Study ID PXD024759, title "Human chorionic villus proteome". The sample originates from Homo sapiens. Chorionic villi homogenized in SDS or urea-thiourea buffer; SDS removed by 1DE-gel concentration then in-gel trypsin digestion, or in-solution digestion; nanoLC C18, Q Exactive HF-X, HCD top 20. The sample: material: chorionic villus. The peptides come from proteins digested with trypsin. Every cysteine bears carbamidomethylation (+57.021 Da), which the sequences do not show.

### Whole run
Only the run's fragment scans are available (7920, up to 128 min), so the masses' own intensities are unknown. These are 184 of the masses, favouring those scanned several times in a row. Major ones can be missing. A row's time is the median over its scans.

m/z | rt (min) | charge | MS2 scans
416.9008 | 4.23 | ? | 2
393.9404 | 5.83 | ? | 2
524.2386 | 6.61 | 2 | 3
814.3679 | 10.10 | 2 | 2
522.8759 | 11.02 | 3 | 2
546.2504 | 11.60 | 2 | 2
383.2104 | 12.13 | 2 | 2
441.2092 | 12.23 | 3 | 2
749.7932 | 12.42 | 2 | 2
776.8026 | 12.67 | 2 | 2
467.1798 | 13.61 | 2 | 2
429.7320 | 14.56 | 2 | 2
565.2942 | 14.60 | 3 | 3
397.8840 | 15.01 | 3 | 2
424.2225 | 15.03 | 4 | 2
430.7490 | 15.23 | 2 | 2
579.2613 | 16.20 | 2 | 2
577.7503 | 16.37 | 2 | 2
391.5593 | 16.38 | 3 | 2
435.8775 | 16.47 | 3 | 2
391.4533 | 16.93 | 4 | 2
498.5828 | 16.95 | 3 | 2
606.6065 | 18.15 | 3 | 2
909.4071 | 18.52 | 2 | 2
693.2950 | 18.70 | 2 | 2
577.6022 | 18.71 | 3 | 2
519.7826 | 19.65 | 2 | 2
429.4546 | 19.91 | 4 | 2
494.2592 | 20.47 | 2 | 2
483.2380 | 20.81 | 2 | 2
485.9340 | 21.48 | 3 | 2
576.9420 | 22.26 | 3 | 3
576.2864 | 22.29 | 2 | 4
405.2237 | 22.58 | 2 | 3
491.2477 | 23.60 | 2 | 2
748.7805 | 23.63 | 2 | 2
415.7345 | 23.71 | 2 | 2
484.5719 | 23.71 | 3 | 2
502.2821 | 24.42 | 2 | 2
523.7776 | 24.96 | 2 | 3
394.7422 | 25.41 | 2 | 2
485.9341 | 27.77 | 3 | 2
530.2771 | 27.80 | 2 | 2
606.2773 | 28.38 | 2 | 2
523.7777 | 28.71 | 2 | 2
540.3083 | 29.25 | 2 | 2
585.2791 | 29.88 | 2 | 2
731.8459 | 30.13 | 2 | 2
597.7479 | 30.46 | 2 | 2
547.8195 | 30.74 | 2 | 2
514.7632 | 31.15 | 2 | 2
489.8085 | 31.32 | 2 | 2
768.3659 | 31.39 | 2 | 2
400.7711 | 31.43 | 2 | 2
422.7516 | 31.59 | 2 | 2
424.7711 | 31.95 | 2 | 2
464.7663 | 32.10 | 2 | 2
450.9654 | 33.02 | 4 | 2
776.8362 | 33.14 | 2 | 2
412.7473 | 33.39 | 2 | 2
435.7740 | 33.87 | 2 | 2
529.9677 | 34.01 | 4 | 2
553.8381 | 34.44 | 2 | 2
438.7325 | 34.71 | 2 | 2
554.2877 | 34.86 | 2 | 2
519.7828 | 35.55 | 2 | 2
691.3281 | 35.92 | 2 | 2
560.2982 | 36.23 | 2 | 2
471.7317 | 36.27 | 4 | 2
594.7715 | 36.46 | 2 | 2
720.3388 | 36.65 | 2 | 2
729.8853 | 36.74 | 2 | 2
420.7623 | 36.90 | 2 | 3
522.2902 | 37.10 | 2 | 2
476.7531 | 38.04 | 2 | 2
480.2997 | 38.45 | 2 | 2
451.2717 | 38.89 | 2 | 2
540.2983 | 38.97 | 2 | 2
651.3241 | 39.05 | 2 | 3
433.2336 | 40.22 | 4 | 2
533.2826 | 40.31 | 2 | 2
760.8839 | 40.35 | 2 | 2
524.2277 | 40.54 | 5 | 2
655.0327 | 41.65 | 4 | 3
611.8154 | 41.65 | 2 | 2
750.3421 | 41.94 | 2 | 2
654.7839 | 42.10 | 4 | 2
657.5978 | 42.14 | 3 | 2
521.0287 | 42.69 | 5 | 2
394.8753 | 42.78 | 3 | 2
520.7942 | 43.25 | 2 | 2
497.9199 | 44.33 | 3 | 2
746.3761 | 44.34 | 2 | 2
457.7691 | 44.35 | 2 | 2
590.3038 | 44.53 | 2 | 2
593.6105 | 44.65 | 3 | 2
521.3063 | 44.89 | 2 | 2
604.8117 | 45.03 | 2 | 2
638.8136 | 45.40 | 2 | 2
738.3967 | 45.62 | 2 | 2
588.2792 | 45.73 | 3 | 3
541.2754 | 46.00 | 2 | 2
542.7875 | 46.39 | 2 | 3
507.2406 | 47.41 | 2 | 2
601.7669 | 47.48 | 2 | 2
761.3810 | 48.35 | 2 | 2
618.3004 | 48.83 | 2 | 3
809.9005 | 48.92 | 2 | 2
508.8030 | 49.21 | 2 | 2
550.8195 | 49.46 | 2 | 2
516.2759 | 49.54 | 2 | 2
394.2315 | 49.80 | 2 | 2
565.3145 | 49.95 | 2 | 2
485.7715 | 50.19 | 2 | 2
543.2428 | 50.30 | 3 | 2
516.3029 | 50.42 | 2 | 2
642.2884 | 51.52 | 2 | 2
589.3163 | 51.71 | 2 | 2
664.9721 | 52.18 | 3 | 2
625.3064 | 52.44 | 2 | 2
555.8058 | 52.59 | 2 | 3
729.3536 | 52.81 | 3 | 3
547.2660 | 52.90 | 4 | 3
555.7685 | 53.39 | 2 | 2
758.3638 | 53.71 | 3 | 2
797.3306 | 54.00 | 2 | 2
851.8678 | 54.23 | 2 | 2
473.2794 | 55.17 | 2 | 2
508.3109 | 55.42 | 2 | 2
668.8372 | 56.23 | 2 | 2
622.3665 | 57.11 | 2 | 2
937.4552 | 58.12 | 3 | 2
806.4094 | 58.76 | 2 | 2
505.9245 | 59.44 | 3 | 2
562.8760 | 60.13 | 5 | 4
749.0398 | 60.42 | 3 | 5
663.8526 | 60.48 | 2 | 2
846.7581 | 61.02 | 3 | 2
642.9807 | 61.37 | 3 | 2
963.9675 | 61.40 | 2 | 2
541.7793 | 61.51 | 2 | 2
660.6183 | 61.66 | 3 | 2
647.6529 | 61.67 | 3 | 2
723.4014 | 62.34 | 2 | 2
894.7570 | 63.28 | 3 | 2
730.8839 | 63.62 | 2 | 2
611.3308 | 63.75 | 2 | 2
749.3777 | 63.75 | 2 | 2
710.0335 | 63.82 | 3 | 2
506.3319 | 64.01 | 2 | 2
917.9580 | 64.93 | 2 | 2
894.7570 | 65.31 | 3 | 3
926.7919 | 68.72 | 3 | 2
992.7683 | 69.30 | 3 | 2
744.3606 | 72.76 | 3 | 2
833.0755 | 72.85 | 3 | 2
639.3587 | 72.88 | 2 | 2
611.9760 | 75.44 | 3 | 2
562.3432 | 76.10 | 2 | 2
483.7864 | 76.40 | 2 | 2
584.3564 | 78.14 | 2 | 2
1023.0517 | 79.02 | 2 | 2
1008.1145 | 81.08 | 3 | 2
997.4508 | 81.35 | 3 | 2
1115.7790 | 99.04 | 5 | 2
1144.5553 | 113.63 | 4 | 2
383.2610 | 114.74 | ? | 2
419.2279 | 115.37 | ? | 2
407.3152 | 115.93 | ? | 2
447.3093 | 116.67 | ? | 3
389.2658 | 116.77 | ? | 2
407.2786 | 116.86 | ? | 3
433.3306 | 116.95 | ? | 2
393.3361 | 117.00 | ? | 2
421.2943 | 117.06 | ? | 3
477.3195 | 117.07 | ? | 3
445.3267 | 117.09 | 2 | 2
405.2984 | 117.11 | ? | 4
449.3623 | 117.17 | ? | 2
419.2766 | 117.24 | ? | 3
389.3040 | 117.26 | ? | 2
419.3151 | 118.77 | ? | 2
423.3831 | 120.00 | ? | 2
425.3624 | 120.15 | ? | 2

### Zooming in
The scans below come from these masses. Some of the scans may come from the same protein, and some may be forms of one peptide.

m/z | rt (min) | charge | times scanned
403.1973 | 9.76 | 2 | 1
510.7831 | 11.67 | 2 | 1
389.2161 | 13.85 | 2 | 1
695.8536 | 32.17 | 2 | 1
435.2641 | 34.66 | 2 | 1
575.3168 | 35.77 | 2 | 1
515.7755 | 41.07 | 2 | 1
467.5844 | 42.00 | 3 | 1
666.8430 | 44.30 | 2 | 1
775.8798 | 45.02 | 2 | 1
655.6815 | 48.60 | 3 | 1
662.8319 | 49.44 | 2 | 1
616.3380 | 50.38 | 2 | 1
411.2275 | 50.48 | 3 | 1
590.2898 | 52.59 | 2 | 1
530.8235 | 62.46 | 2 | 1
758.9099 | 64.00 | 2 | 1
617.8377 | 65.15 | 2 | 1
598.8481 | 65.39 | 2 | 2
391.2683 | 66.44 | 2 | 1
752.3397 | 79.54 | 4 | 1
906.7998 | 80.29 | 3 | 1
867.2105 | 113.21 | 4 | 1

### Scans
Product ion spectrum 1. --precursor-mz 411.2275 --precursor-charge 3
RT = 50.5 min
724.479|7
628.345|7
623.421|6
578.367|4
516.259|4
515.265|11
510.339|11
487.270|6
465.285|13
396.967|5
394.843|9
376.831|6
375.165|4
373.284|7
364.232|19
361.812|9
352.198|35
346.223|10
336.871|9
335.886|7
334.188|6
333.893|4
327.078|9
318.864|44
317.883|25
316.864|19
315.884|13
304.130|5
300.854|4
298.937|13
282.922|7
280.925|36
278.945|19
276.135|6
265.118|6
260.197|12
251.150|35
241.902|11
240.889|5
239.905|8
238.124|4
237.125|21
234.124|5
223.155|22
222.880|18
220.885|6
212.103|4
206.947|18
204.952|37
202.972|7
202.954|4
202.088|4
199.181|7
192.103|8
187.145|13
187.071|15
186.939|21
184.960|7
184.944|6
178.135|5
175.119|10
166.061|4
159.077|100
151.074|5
Peptide matches:
  DAGTYTLHIIK [99%]
Ions assigned: a2 (159.077) | b2 (187.071) | y3²⁺ (187.145) | y2 (260.197) | internal TLH-H2O (334.188) | internal TLH (352.198) | internal LHI (364.232) | y3 (373.284) | internal TLHI (465.285) | y4 (510.339) | internal YTLH (515.265) | y5 (623.421) | y6 (724.479)

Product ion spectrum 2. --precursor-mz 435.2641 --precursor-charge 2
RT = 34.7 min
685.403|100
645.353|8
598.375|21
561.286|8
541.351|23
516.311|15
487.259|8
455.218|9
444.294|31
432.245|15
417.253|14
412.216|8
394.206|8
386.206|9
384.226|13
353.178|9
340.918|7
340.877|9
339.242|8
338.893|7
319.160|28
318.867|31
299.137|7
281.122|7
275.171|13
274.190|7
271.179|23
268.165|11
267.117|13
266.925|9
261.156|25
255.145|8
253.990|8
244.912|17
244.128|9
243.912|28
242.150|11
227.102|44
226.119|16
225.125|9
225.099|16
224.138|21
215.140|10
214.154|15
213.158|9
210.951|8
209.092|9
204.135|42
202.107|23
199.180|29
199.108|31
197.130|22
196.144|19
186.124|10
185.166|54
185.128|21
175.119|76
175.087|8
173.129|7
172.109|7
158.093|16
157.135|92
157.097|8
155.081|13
Peptide matches:
  ALSGPGLVR [99%]
Ions assigned: a2 (157.135) | y1-NH3 (158.093) | y1 (175.119) | b2 (185.128) | internal PGL (268.165) | y5²⁺ (271.179) | y2 (274.190) | internal SGPG (299.137) | y4 (444.294) | y5 (541.351) | y6 (598.375) | y7 (685.403)

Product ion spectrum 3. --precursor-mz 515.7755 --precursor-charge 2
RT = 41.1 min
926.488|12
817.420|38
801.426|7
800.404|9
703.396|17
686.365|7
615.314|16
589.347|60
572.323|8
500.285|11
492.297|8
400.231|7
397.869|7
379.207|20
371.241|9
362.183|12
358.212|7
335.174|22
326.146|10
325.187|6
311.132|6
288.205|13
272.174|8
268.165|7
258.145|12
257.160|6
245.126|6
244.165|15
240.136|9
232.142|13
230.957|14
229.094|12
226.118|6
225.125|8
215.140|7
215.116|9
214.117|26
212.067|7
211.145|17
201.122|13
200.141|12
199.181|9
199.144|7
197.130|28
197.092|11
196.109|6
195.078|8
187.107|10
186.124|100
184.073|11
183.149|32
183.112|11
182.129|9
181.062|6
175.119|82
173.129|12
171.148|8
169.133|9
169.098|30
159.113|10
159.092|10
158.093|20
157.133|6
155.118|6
Peptide matches:
  NVNNPIFGR [99%]
Ions assigned: y1-NH3 (158.093) | y1 (175.119) | internal PI-CO (183.149) | a2 (186.124) | b2-H2O (196.109) | b2-NH3 (197.092) | internal PI (211.145) | b2 (214.117) | y2-NH3 (215.116) | internal NN (229.094) | y2 (232.142) | b3-NH3 (311.132) | internal NPI (325.187) | internal NNP (326.146) | internal PIF (358.212) | y3-NH3 (362.183) | y3 (379.207) | y4 (492.297) | y5-NH3 (572.323) | y5 (589.347) | y6-NH3 (686.365) | y6 (703.396) | y7-NH3 (800.404) | y7 (817.420)

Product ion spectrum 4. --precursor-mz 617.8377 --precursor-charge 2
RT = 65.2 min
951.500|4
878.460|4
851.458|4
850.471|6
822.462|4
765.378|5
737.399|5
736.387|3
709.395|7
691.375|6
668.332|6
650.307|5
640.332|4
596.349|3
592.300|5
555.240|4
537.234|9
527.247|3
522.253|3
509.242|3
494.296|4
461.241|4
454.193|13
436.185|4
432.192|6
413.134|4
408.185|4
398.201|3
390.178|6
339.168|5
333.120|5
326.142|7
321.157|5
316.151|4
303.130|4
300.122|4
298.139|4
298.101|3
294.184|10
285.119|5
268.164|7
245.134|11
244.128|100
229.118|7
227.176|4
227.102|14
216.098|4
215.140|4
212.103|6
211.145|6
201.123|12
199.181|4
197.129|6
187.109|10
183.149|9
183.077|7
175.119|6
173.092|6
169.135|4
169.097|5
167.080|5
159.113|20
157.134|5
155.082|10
Peptide matches:
  LPGPSDTPILPQ [99%]
Ions assigned: a2 (183.149) | b2 (211.145) | y2-NH3 (227.102) | y2 (244.128) | b3 (268.164) | internal PGPS (339.168) | internal PGPSD (454.193) | internal PGPSDT (555.240) | a7 (640.332) | b7-H2O (650.307) | b7 (668.332) | b8 (765.378) | a9 (850.471) | b9 (878.460)

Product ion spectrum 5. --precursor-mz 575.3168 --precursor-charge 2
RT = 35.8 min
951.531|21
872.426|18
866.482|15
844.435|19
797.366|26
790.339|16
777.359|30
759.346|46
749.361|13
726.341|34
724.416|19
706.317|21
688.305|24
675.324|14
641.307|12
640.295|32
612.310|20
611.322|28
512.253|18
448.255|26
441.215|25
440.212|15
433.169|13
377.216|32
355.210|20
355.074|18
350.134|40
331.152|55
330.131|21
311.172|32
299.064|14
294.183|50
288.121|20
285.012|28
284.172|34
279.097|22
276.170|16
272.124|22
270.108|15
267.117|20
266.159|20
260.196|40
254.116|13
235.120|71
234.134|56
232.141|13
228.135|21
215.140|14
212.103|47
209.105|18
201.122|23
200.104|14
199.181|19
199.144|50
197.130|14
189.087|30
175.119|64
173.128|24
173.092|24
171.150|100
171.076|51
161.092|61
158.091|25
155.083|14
Peptide matches:
  HPNVEEAIIK [90%]
Ions assigned: b2 (235.120) | y2 (260.196) | b3-H2O (331.152) | b6-H2O (688.305) | b6 (706.317) | a7 (749.361) | b7-H2O (759.346) | b7 (777.359) | b8-H2O (872.426)

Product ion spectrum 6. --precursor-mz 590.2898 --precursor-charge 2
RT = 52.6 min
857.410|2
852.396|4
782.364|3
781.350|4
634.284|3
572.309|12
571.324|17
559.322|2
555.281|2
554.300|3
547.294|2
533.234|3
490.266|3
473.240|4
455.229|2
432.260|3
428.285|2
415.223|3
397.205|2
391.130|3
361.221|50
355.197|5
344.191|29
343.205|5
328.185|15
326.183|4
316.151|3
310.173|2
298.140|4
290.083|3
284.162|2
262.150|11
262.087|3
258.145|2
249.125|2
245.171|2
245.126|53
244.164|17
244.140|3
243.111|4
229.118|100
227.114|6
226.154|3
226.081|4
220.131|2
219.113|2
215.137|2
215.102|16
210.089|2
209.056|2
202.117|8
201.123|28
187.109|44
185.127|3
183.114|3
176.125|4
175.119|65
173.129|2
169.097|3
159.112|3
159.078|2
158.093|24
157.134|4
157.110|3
Peptide matches:
  DVLAFTCEPK [99%]
Ions assigned: a2 (187.109) | b2 (215.102) | y2-H2O (226.154) | y2 (244.164) | b3-H2O (310.173) | b3 (328.185) | y3-H2O (355.197) | y4 (533.234) | y5 (634.284) | y6 (781.350) | y7 (852.396)

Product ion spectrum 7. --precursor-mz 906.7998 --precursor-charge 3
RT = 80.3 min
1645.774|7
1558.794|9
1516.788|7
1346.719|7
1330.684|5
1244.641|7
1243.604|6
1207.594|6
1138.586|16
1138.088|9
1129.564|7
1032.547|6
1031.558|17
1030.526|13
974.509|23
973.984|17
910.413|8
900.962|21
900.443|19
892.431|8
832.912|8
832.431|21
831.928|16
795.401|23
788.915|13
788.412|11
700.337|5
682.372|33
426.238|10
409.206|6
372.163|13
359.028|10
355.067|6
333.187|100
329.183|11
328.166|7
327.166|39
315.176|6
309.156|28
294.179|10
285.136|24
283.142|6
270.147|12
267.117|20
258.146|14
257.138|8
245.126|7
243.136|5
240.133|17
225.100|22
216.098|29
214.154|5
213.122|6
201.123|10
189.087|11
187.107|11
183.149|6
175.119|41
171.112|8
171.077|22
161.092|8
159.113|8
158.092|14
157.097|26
Peptide matches:
  GVTSVSQIFHSPDLAIRDTFVN[Deamidated]ASR [98%]
Ions assigned: b2 (157.097) | y1-NH3 (158.092) | internal SV-CO (159.113) | internal TS-CO (161.092) | internal TS-H2O (171.077) | y1 (175.119) | internal SV (187.107) | internal TS (189.087) | internal VT (201.123) | y4-NH3²⁺ (216.098) | internal HS (225.100) | b3-H2O (240.133) | y2-NH3 (245.126) | internal FH-CO (257.138) | b3 (258.146) | internal FH (285.136) | y3-H2O (315.176) | b4-H2O (327.166) | internal SQI (329.183) | y3 (333.187) | b5-H2O (426.238) | y12²⁺ (682.372) | y14²⁺ (788.412) | y14²⁺ 13C (788.915) | y7 (795.401) | y15²⁺ (831.928) | y15²⁺ 13C (832.431) | y8-H2O (892.431) | y16²⁺ (900.443) | y8 (910.413) | y17²⁺ (973.984) | y18²⁺ (1030.526) | y20-NH3²⁺ (1129.564) | y20²⁺ (1138.088) | y20²⁺ 13C (1138.586) | y12-NH3 (1346.719) | y14-NH3 (1558.794)

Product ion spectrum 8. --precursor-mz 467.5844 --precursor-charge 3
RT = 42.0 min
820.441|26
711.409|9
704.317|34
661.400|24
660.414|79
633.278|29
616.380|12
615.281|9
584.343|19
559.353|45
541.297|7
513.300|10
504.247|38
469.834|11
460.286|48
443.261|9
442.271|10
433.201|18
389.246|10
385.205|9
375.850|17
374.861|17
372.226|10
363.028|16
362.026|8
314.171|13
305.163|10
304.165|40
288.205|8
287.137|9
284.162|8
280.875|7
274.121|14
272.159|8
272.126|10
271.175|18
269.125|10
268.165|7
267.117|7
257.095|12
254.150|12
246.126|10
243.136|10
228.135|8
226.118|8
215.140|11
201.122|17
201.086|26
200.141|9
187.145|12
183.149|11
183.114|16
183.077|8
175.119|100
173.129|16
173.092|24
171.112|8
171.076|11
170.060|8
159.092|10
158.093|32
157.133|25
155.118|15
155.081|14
Peptide matches:
  AKLEAAIAEAEER [99%]
Ions assigned: y1-NH3 (158.093) | y1 (175.119) | b2-NH3 (183.114) | b2 (200.141) | internal EAA (272.126) | b6-NH3²⁺ (284.162) | y2-NH3 (287.137) | y2 (304.165) | internal LEA (314.171) | y3 (433.201) | b4 (442.271) | y4 (504.247) | b5 (513.300) | b6 (584.343) | y5-H2O (615.281) | y5 (633.278) | y6 (704.317)

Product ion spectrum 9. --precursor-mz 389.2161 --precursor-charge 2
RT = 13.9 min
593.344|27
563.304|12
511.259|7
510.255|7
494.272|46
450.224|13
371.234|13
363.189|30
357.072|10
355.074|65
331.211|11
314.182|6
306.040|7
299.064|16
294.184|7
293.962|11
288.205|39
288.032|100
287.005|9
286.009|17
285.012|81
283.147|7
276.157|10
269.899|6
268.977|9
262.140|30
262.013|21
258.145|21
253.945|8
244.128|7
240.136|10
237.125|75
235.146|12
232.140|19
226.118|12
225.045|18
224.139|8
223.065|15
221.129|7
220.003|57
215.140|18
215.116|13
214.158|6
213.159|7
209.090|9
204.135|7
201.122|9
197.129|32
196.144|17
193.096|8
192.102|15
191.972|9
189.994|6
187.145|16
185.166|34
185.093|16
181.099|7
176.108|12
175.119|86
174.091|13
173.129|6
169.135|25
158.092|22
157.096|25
Peptide matches:
  SPVYVGR [98%]
Ions assigned: a2 (157.096) | y1-NH3 (158.092) | y1 (175.119) | b2 (185.093) | y2-NH3 (215.116) | y2 (232.140) | y3-NH3 (314.182) | y3 (331.211) | y4 (494.272) | y5 (593.344)

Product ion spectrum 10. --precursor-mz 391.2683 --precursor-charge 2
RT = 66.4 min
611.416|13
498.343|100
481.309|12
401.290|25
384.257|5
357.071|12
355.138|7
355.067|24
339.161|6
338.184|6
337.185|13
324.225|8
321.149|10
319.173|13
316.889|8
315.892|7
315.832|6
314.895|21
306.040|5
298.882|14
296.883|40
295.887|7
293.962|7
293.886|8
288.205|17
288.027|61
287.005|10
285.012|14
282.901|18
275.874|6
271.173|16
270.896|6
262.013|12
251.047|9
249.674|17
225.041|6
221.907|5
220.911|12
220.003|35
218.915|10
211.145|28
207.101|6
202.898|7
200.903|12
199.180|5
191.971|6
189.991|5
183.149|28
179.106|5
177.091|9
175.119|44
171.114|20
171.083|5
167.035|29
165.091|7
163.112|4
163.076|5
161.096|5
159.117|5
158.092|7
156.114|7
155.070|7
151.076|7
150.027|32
Peptide matches:
  GLLPLLR [95%]
Ions assigned: y1-NH3 (158.092) | b2 (171.114) | y1 (175.119) | y4²⁺ (249.674) | y2 (288.205) | y3 (401.290) | y4 (498.343)

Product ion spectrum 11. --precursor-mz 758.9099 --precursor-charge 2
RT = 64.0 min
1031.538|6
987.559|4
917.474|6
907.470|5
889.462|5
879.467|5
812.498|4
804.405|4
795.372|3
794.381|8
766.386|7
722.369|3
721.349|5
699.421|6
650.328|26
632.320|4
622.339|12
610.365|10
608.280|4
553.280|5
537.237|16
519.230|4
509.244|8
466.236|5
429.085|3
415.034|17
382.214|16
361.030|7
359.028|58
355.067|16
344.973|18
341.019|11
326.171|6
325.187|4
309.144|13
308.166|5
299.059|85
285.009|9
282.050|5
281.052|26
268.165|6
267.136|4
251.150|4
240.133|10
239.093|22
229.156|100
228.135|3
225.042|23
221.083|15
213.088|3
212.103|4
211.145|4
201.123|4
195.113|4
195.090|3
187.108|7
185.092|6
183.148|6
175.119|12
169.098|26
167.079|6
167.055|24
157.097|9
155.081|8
Peptide matches:
  VSAPSGTGHLPGLNPL [90%]
Ions assigned: b2-H2O (169.098) | b2 (187.108) | y2-H2O (211.145) | y2 (229.156) | b3-H2O (240.133) | internal LPG (268.165) | y3-H2O (325.187) | y3-NH3 (326.171) | internal PGLN (382.214) | y6 (610.365) | a9 (766.386) | b9 (794.381) | a10 (879.467) | b10-H2O (889.462) | b10 (907.470)

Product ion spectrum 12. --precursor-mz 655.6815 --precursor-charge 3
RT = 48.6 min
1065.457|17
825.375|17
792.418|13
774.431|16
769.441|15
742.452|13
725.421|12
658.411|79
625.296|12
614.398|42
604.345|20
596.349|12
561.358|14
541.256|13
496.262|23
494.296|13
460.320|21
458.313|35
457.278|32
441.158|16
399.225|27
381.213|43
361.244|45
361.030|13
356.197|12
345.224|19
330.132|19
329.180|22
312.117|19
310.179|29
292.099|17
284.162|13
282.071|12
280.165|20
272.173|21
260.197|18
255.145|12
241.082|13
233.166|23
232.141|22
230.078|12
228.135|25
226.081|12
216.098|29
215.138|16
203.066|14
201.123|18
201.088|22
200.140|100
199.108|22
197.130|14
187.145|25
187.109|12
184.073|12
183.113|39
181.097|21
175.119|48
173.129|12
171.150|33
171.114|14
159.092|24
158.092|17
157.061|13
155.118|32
Peptide matches:
  KSQIFSTASDNQPTVTIK [90%]
Ions assigned: b2-NH3 (199.108) | y2 (260.197) | y3 (361.244) | b4 (457.278) | y4 (460.320) | y5 (561.358) | b5 (604.345) | y6 (658.411) | y7-NH3 (769.441) | b7 (792.418)

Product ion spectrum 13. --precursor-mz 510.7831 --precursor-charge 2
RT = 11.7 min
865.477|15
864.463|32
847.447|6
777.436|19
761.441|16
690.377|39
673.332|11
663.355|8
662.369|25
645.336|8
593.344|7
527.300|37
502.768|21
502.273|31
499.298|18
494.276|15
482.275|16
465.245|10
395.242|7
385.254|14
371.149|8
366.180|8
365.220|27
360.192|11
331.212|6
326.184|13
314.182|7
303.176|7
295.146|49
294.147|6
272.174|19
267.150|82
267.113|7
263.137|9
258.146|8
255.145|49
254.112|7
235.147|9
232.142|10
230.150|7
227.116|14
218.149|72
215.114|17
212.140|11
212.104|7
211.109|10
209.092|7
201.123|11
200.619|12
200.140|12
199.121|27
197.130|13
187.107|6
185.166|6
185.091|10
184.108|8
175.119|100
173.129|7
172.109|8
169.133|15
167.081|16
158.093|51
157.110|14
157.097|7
Relative to scan 9, the neutral mass is about 243.13 Da heavier. The peaks in common include scan 9's y1, y2, y3, y4 and y5.
Peptide matches:
  RSSPVYVGR [99%]
Ions assigned: y1-H2O (157.110) | y1-NH3 (158.093) | y1 (175.119) | y2-NH3 (215.114) | b2-NH3 (227.116) | y2 (232.142) | b5-H2O²⁺ (255.145) | a3 (303.176) | y3-NH3 (314.182) | y3 (331.212) | internal PVY (360.192) | y4 (494.276) | prec-NH3²⁺ (502.273) | b5 (527.300) | y5 (593.344) | b6-NH3 (673.332) | y7 (777.436) | y8-NH3 (847.447) | y8 (864.463)

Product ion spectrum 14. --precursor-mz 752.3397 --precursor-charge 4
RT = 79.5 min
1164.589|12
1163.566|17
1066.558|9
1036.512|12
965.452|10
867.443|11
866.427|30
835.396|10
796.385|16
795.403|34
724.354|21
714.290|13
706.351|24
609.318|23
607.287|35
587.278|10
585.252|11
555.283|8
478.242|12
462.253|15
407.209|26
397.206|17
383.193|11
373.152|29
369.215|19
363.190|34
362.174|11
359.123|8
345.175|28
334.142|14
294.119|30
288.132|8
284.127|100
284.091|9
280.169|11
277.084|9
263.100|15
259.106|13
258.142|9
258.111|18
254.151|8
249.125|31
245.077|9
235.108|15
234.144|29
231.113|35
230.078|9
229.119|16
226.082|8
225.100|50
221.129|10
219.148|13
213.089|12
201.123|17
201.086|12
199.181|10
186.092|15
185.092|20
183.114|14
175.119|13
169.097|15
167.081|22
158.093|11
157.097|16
Peptide matches:
  SHCIAEVENDEM[Oxidation]P[Oxidation]ADLPSLAADFVESK [10%]
  SHCIAEVENDEM[Oxidation]PADLP[Oxidation]SLAADFVESK [10%]
  SHCIAEVENDEMP[Oxidation]ADLP[Oxidation]SLAADFVESK [5%]
  something unlisted [75%]
The fragments leave the site open.
Ions assigned (best match): b2 (225.100) | y2 (234.144) | internal AAD (258.111) | internal ADF (334.142) | y3-H2O (345.175) | internal END (359.123) | internal DFV (362.174) | y3 (363.190) | internal PSLA (369.215) | y4 (462.253) | internal PSLAAD (555.283) | y5 (609.318) | y6-H2O (706.351) | y6 (724.354) | y7 (795.403) | y8 (866.427) | y10 (1066.558)

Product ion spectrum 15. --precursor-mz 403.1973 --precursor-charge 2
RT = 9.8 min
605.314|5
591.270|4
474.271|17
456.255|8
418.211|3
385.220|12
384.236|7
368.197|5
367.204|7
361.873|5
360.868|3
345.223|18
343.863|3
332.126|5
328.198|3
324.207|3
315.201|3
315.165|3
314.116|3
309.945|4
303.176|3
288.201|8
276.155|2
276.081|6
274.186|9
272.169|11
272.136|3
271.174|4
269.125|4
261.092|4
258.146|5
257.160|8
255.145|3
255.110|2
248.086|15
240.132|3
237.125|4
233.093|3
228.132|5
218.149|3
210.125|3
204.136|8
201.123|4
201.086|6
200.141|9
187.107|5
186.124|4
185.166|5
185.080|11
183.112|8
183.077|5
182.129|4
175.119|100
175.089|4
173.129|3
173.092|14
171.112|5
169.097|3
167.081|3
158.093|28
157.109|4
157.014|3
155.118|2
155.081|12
Peptide matches:
  EAMEAVR [98%]
Ions assigned: y1-H2O (157.109) | y1-NH3 (158.093) | internal AV (171.112) | a2 (173.092) | y1 (175.119) | b2-H2O (183.077) | b2 (201.086) | y2-NH3 (257.160) | y2 (274.186) | b3-H2O (314.116) | y3-NH3 (328.198) | b3 (332.126) | y3 (345.223) | y4-H2O (456.255)

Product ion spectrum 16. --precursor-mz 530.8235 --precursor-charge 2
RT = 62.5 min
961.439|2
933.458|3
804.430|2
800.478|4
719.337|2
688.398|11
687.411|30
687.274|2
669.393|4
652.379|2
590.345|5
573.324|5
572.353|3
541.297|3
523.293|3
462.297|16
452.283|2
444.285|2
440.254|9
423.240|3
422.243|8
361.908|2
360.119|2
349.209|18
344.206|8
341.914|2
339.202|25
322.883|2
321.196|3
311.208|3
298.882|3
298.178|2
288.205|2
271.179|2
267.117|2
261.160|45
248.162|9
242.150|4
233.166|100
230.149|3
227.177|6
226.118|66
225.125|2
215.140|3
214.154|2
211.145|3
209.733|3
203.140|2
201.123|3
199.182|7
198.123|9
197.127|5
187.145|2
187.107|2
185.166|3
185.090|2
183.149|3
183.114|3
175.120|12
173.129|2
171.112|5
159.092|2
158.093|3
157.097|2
Peptide matches:
  LFIPQITTK [99%]
Ions assigned: internal IP-CO (183.149) | internal IT-CO (187.145) | internal IT-H2O (197.127) | internal PQ-CO (198.123) | internal IP (211.145) | internal QI-CO (214.154) | internal IT (215.140) | internal PQ (226.118) | y2-H2O (230.149) | a2 (233.166) | internal QI (242.150) | y2 (248.162) | b2 (261.160) | internal IPQ (339.202) | y6²⁺ (344.206) | y3 (349.209) | internal PQIT (440.254) | y4-H2O (444.285) | y4 (462.297) | internal PQITT (541.297) | y5-NH3 (573.324) | y5 (590.345) | y6-H2O (669.393) | y6 (687.411) | y7 (800.478)

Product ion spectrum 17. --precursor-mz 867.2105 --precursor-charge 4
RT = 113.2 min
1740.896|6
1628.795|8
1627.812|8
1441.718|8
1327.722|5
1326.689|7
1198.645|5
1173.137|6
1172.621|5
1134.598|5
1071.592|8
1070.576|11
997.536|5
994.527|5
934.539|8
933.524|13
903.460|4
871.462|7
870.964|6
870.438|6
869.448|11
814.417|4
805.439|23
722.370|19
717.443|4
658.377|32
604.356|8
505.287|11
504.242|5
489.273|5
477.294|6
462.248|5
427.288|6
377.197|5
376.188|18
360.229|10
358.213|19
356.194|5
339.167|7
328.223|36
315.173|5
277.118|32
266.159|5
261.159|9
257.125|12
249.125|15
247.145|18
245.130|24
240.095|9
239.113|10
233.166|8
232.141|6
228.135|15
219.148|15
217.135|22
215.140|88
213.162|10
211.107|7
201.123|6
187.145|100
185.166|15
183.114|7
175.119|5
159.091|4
Peptide matches:
  TLLVFEVQQPFLFVLWDQQHKFPVFM[Oxidation]GR [90%]
Ions assigned: immonium W (159.091) | y1 (175.119) | a2 (187.145) | b2 (215.140) | y2 (232.141) | b3 (328.223) | internal VQQ (356.194) | internal PFL (358.213) | internal LVF (360.229) | internal VFE (376.188) | b4 (427.288) | y4-CH4SO (462.248) | internal LVFE (489.273) | internal PFLF (505.287) | internal PFLFV (604.356) | y6 (722.370) | y7-CH4SO (805.439) | y7 (869.448) | y8 (997.536) | y9 (1134.598) | y10-CH4SO (1198.645) | y13-CH4SO (1627.812) | y14-CH4SO (1740.896)

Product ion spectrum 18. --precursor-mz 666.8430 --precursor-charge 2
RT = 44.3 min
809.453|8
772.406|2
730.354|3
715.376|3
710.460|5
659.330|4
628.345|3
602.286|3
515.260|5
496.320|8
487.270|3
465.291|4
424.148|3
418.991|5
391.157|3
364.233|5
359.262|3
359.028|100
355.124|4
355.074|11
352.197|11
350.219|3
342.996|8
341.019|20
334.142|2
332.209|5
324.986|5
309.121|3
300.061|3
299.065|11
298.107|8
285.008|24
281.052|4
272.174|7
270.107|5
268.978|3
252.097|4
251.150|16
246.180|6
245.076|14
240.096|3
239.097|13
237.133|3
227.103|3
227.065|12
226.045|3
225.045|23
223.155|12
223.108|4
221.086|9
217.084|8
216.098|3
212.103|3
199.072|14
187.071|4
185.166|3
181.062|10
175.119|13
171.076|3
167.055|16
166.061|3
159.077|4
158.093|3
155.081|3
Peptide matches:
  EDAGSYTLHIVK [90%]
Ions assigned: a2 (217.084) | b2-H2O (227.065) | b2 (245.076) | y2 (246.180) | b3-H2O (298.107) | b4-H2O (355.124) | y3 (359.262) | y4 (496.320) | y6 (710.460)

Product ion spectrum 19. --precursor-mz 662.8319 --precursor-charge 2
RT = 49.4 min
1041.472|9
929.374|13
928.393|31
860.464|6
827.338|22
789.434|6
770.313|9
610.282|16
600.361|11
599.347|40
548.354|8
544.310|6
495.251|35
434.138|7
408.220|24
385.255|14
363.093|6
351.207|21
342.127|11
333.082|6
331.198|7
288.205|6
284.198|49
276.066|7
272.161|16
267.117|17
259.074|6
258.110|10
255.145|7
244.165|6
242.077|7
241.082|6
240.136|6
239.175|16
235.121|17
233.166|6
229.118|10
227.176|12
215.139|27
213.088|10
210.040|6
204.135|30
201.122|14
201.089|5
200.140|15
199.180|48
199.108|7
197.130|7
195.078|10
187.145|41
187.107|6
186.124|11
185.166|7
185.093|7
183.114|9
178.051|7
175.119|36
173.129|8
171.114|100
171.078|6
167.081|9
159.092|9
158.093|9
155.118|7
Peptide matches:
  AVLITGCDSGFGK [99%]
Ions assigned: b2 (171.114) | y2-H2O (186.124) | y2-NH3 (187.107) | y2 (204.135) | internal ITG (272.161) | b3 (284.198) | y3 (351.207) | y4 (408.220) | internal TGCD (434.138) | y5 (495.251) | y6 (610.282) | y7 (770.313) | y8 (827.338) | y9 (928.393) | y10 (1041.472)

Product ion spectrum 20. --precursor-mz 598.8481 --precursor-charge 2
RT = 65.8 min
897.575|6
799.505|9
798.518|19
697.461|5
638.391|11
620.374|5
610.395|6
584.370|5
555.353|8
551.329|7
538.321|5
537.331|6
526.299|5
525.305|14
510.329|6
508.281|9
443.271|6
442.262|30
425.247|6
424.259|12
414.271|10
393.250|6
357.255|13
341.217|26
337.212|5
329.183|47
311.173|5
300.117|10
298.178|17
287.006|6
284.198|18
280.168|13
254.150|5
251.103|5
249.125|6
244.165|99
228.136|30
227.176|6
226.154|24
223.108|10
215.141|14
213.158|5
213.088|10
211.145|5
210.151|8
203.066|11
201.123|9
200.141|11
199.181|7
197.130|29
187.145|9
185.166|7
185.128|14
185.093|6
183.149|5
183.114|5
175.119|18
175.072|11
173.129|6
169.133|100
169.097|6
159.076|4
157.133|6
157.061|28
Peptide matches:
  SDPVTLNLLPK [99%]
Ions assigned: a2 (175.072) | b2 (203.066) | y2-H2O (226.154) | y2 (244.165) | internal PVT (298.178) | b3 (300.117) | internal TLN-H2O (311.173) | internal TLN (329.183) | internal LNL (341.217) | y3 (357.255) | internal TLNL (442.262) | internal PVTLN (525.305) | y5 (584.370) | y6 (697.461) | y7 (798.518) | y8 (897.575)

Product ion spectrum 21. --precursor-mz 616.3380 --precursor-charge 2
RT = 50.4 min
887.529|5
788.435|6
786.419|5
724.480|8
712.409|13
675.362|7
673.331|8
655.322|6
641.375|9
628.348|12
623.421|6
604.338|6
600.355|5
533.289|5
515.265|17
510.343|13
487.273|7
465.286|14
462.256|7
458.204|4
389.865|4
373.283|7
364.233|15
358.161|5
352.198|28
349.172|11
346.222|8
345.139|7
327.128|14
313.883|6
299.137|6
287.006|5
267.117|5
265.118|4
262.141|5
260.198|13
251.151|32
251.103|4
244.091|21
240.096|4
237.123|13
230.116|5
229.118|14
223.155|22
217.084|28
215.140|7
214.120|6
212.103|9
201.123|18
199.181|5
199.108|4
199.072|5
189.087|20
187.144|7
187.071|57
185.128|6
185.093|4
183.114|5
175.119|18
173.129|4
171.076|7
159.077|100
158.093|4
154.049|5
The same neutral mass as scan 1, in a different charge state and at about the same time. Recurring here: that scan's b2, y2, y3, y4, y5 and y6.
Peptide matches:
  DAGTYTLHIIK [99%]
Ions assigned: a2 (159.077) | b2 (187.071) | b3 (244.091) | y2 (260.198) | b4-H2O (327.128) | b4 (345.139) | internal TLH (352.198) | internal LHI (364.233) | y3 (373.283) | y4 (510.343) | y5 (623.421) | y6 (724.480) | y7 (887.529)

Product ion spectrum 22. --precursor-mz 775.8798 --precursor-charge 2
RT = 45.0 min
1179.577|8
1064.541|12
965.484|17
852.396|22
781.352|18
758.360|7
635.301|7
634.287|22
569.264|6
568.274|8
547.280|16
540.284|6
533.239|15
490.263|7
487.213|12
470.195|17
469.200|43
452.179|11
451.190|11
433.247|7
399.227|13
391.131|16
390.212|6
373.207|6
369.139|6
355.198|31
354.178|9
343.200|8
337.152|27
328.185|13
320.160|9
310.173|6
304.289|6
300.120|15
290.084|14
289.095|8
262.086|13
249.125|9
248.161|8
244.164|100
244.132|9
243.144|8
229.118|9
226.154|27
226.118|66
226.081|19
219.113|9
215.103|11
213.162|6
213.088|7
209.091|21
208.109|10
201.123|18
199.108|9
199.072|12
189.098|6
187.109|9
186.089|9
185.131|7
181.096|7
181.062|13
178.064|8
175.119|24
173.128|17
Compared with scan 6, this peptide measures about 371.18 Da heavier. Recurring here: scan 6's y2, y4, y5, y6 and y7.
Peptide matches:
  ENKDVLAFTCEPK [99%]
Ions assigned: b2-H2O (226.081) | y2-H2O (226.154) | y2 (244.164) | internal AFT (320.160) | internal DVL (328.185) | internal KDV (343.200) | b3-H2O (354.178) | y3-H2O (355.198) | y3 (373.207) | internal LAFT (433.247) | b4-H2O (469.200) | b4-NH3 (470.195) | b4 (487.213) | y4 (533.239) | b5-H2O (568.274) | b5-NH3 (569.264) | y5 (634.287) | y6 (781.352) | y7 (852.396) | y8 (965.484) | y9 (1064.541) | y10 (1179.577)

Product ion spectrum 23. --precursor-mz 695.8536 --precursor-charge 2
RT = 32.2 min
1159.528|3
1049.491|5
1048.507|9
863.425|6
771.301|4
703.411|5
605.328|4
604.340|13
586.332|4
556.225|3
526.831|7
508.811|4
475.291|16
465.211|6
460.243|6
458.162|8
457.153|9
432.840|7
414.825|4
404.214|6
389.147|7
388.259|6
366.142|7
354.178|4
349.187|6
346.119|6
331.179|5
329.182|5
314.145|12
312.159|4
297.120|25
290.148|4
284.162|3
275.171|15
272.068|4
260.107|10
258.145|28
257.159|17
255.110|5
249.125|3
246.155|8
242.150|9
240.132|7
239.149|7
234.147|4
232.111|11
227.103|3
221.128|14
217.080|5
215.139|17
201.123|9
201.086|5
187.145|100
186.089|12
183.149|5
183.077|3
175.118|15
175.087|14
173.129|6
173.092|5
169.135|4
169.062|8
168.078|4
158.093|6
Peptide matches:
  TLQGQCVESIQK [99%]
Ions assigned: a2 (187.145) | b2 (215.139) | y2-H2O (257.159) | y2-NH3 (258.145) | y2 (275.171) | internal QGQ (314.145) | internal SIQ (329.182) | internal GQC (346.119) | y3 (388.259) | y4 (475.291) | y5 (604.340) | y6 (703.411) | y7 (863.425) | y9 (1048.507) | y10-NH3 (1159.528)

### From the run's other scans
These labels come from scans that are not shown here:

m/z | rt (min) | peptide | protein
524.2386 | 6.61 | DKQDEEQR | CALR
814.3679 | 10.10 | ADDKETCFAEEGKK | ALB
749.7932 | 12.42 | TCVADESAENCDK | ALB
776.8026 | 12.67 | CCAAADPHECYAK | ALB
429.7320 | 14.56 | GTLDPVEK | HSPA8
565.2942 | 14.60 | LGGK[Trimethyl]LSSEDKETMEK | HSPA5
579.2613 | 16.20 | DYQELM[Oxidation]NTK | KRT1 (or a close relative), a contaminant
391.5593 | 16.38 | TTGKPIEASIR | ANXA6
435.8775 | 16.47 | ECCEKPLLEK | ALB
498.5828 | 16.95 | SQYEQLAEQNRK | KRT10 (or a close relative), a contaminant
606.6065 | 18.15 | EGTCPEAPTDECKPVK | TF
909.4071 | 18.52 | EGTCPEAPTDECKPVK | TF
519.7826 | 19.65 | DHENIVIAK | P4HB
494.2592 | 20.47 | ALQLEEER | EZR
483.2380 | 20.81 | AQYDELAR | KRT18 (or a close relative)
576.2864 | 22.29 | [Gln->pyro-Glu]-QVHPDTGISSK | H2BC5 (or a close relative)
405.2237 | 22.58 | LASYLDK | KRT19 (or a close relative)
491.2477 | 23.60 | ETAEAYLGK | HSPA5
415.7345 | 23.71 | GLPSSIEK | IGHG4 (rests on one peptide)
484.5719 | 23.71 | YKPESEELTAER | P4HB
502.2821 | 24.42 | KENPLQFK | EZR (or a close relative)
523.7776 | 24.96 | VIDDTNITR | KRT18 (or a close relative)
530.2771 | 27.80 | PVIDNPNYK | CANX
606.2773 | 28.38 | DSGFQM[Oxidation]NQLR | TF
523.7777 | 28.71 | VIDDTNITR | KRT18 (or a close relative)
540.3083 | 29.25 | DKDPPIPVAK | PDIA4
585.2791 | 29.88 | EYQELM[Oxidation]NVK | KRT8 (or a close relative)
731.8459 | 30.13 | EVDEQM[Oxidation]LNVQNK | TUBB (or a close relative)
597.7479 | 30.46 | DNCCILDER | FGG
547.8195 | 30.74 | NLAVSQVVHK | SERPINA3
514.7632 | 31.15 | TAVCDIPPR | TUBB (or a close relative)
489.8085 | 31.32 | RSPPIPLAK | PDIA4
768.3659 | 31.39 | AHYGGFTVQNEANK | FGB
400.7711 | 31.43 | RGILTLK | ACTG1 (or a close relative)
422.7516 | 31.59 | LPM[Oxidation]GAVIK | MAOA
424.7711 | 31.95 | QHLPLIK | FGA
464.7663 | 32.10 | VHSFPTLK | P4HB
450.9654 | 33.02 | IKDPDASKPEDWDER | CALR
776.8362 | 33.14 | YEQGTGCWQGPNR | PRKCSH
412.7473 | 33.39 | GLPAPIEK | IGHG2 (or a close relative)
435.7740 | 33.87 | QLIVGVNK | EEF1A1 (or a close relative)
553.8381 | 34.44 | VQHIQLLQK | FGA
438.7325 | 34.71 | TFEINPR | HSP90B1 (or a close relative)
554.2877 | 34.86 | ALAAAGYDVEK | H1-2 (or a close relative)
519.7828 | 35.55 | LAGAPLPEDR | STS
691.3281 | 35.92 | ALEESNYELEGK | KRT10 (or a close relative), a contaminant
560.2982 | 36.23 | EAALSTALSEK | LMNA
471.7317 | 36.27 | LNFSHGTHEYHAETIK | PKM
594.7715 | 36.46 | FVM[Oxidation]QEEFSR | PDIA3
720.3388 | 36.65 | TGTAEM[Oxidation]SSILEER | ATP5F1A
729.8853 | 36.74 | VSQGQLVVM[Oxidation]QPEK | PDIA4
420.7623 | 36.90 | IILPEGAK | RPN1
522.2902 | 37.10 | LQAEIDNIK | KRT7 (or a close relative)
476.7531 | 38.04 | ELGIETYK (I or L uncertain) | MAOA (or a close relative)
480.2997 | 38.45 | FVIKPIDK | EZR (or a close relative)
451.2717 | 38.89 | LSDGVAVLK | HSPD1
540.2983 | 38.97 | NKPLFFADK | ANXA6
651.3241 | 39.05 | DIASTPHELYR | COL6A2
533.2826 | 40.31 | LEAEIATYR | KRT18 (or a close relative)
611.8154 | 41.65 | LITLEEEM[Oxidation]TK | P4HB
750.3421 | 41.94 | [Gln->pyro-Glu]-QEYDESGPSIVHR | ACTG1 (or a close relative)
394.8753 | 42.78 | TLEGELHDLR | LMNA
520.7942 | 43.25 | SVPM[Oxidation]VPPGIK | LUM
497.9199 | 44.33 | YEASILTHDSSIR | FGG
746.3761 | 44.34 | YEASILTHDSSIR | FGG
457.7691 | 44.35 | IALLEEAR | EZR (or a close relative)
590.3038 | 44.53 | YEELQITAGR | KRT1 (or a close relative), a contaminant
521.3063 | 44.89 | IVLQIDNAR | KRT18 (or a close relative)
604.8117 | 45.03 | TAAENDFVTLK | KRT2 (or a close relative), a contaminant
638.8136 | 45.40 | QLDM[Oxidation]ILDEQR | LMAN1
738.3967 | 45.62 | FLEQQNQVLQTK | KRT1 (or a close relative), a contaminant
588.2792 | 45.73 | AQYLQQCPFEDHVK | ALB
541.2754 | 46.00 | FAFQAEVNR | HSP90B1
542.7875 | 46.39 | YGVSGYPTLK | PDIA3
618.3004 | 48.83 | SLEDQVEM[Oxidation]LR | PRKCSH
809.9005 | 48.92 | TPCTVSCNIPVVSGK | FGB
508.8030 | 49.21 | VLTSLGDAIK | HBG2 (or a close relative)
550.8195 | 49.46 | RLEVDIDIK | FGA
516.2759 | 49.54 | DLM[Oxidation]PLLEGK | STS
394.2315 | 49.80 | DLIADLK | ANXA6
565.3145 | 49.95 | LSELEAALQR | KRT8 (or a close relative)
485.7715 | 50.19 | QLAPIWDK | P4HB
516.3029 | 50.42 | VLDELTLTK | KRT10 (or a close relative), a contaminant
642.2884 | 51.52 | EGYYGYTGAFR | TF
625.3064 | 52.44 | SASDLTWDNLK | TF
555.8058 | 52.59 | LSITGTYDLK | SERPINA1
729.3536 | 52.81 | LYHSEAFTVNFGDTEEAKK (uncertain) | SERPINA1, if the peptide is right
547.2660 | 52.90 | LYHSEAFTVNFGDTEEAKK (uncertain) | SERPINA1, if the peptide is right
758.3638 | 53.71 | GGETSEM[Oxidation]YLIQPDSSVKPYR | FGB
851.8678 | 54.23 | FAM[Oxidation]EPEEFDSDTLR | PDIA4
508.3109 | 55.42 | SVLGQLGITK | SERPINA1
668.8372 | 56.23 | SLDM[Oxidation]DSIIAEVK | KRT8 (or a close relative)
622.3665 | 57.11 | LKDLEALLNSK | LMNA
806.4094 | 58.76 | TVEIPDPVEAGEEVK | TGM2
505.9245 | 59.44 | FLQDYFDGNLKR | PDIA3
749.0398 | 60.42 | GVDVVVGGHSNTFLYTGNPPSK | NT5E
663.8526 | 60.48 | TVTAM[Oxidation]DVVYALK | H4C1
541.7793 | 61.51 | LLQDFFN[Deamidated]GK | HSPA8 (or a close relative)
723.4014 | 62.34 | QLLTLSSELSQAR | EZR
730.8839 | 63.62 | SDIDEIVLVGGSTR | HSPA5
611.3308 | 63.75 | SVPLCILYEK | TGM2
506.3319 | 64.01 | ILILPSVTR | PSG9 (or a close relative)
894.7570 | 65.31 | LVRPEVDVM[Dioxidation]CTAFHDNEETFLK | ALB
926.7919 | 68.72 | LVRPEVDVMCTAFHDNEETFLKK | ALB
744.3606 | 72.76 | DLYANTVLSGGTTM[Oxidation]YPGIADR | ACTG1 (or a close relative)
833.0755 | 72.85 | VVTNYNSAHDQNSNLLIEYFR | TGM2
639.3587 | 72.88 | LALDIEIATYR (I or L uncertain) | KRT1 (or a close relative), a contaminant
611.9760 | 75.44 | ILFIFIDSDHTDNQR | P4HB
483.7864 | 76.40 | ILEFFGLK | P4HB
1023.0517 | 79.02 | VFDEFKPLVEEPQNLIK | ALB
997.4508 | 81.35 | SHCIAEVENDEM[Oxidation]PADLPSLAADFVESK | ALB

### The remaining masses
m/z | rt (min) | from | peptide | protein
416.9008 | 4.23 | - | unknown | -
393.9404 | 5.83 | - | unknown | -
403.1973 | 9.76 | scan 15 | EAMEAVR | PSG9
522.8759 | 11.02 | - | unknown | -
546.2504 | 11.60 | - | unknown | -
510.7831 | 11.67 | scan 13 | RSSPVYVGR | TGM2
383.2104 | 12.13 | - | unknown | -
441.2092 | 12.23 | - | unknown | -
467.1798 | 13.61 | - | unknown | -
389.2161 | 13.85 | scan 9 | SPVYVGR | TGM2
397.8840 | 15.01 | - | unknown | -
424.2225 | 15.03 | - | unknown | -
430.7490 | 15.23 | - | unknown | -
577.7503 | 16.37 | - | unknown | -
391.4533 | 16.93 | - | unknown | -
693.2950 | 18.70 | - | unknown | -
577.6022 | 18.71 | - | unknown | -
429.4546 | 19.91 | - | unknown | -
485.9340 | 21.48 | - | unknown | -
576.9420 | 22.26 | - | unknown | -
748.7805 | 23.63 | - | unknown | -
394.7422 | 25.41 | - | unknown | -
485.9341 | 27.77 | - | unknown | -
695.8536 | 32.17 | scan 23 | TLQGQCVESIQK | CYP19A1
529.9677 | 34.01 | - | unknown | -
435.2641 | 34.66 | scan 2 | ALSGPGLVR | CYP19A1
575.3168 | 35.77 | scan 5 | HPNVEEAIIK | CYP19A1
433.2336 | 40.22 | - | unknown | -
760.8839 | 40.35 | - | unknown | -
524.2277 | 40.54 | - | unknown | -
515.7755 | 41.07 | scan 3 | NVNNPIFGR | CAPN6
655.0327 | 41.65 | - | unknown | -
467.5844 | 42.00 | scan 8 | AKLEAAIAEAEER | KRT7 (or a close relative)
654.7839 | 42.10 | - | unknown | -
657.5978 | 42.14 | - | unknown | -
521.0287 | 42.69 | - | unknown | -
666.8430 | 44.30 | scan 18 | EDAGSYTLHIVK | PSG3
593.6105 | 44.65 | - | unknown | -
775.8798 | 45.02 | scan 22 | ENKDVLAFTCEPK | PSG9 (or a close relative)
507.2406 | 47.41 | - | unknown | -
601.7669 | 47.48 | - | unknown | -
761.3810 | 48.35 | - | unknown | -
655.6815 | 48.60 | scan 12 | KSQIFSTASDNQPTVTIK | HSPA5
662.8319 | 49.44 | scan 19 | AVLITGCDSGFGK | HSD11B2
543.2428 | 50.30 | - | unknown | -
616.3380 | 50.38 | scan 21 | DAGTYTLHIIK | PSG9
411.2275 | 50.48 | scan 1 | DAGTYTLHIIK | PSG9
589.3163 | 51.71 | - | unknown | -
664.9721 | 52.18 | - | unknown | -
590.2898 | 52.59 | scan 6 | DVLAFTCEPK | PSG9 (or a close relative)
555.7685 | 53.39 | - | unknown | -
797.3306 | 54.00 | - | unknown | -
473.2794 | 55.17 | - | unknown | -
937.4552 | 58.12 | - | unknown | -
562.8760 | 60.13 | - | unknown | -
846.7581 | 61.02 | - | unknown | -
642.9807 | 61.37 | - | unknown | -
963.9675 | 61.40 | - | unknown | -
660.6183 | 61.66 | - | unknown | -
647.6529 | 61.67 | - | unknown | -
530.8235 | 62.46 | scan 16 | LFIPQITTK | PSG3 (or a close relative)
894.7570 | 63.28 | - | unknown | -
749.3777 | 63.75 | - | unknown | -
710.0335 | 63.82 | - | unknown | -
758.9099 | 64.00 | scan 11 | VSAPSGTGHLPGLNPL | PSG3
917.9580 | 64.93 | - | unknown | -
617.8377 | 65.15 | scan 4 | LPGPSDTPILPQ | CGB2 (or a close relative)
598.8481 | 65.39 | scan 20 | SDPVTLNLLPK | PSG9 (or a close relative)
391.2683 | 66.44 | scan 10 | GLLPLLR | HSD11B2 (or a close relative)
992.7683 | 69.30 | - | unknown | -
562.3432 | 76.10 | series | probably an ethoxylated polymer, one of a series with steps of C2H4O | -
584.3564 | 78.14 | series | probably an ethoxylated polymer, one of a series with steps of C2H4O | -
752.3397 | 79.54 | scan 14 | SHCIAEVENDEM[Oxidation]P[Oxidation]ADLPSLAADFVESK (only a guess) | ALB, if the peptide is right
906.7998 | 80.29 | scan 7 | GVTSVSQIFHSPDLAIRDTFVN[Deamidated]ASR | SERPING1
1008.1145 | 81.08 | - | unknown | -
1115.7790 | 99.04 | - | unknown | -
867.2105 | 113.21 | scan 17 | TLLVFEVQQPFLFVLWDQQHKFPVFM[Oxidation]GR | SERPING1
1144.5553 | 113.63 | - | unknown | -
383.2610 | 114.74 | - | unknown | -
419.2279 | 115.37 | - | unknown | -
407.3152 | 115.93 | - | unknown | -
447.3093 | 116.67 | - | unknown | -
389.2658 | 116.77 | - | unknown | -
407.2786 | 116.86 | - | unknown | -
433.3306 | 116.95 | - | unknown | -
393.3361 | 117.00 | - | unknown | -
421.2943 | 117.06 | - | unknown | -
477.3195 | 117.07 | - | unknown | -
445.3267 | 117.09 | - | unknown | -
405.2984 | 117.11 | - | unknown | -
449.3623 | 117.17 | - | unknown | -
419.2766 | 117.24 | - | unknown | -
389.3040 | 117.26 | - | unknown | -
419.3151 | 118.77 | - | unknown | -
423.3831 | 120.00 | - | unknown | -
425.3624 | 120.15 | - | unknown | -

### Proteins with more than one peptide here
- Scans 1, 6, 15, 20, 21 and 22: 5 peptides of Pregnancy-specific beta-1-glycoprotein 9 (PSG9, Q00887). These scans cover residues 116-126, 160-166, 228-238 and 253-265 of its 426 residues. 3 of the peptides could also come from a close relative.
- Scans 2, 5 and 23: 3 peptides of Aromatase (CYP19A1, P11511). These scans cover residues 151-159, 325-334 and 462-473 of its 503 residues.
- Scans 7 and 17: 2 peptides of Plasma protease C1 inhibitor (SERPING1, P05155). These scans cover residues 217-241 and 467-494 of its 500 residues.
- Scans 9 and 13: 2 peptides of Protein-glutamine gamma-glutamyltransferase 2 (TGM2, P21980). These scans cover residues 214-222 of its 687 residues.
- Scans 10 and 19: 2 peptides of 11-beta-hydroxysteroid dehydrogenase type 2 (HSD11B2, P80365). These scans cover residues 84-96 and 202-208 of its 405 residues. 1 of the peptides could also come from a close relative.
- Scans 11, 16 and 18: 3 peptides of Pregnancy-specific beta-1-glycoprotein 3 (PSG3, Q16557). These scans cover residues 115-126, 379-387 and 413-428 of its 428 residues. 1 of the peptides could also come from a close relative.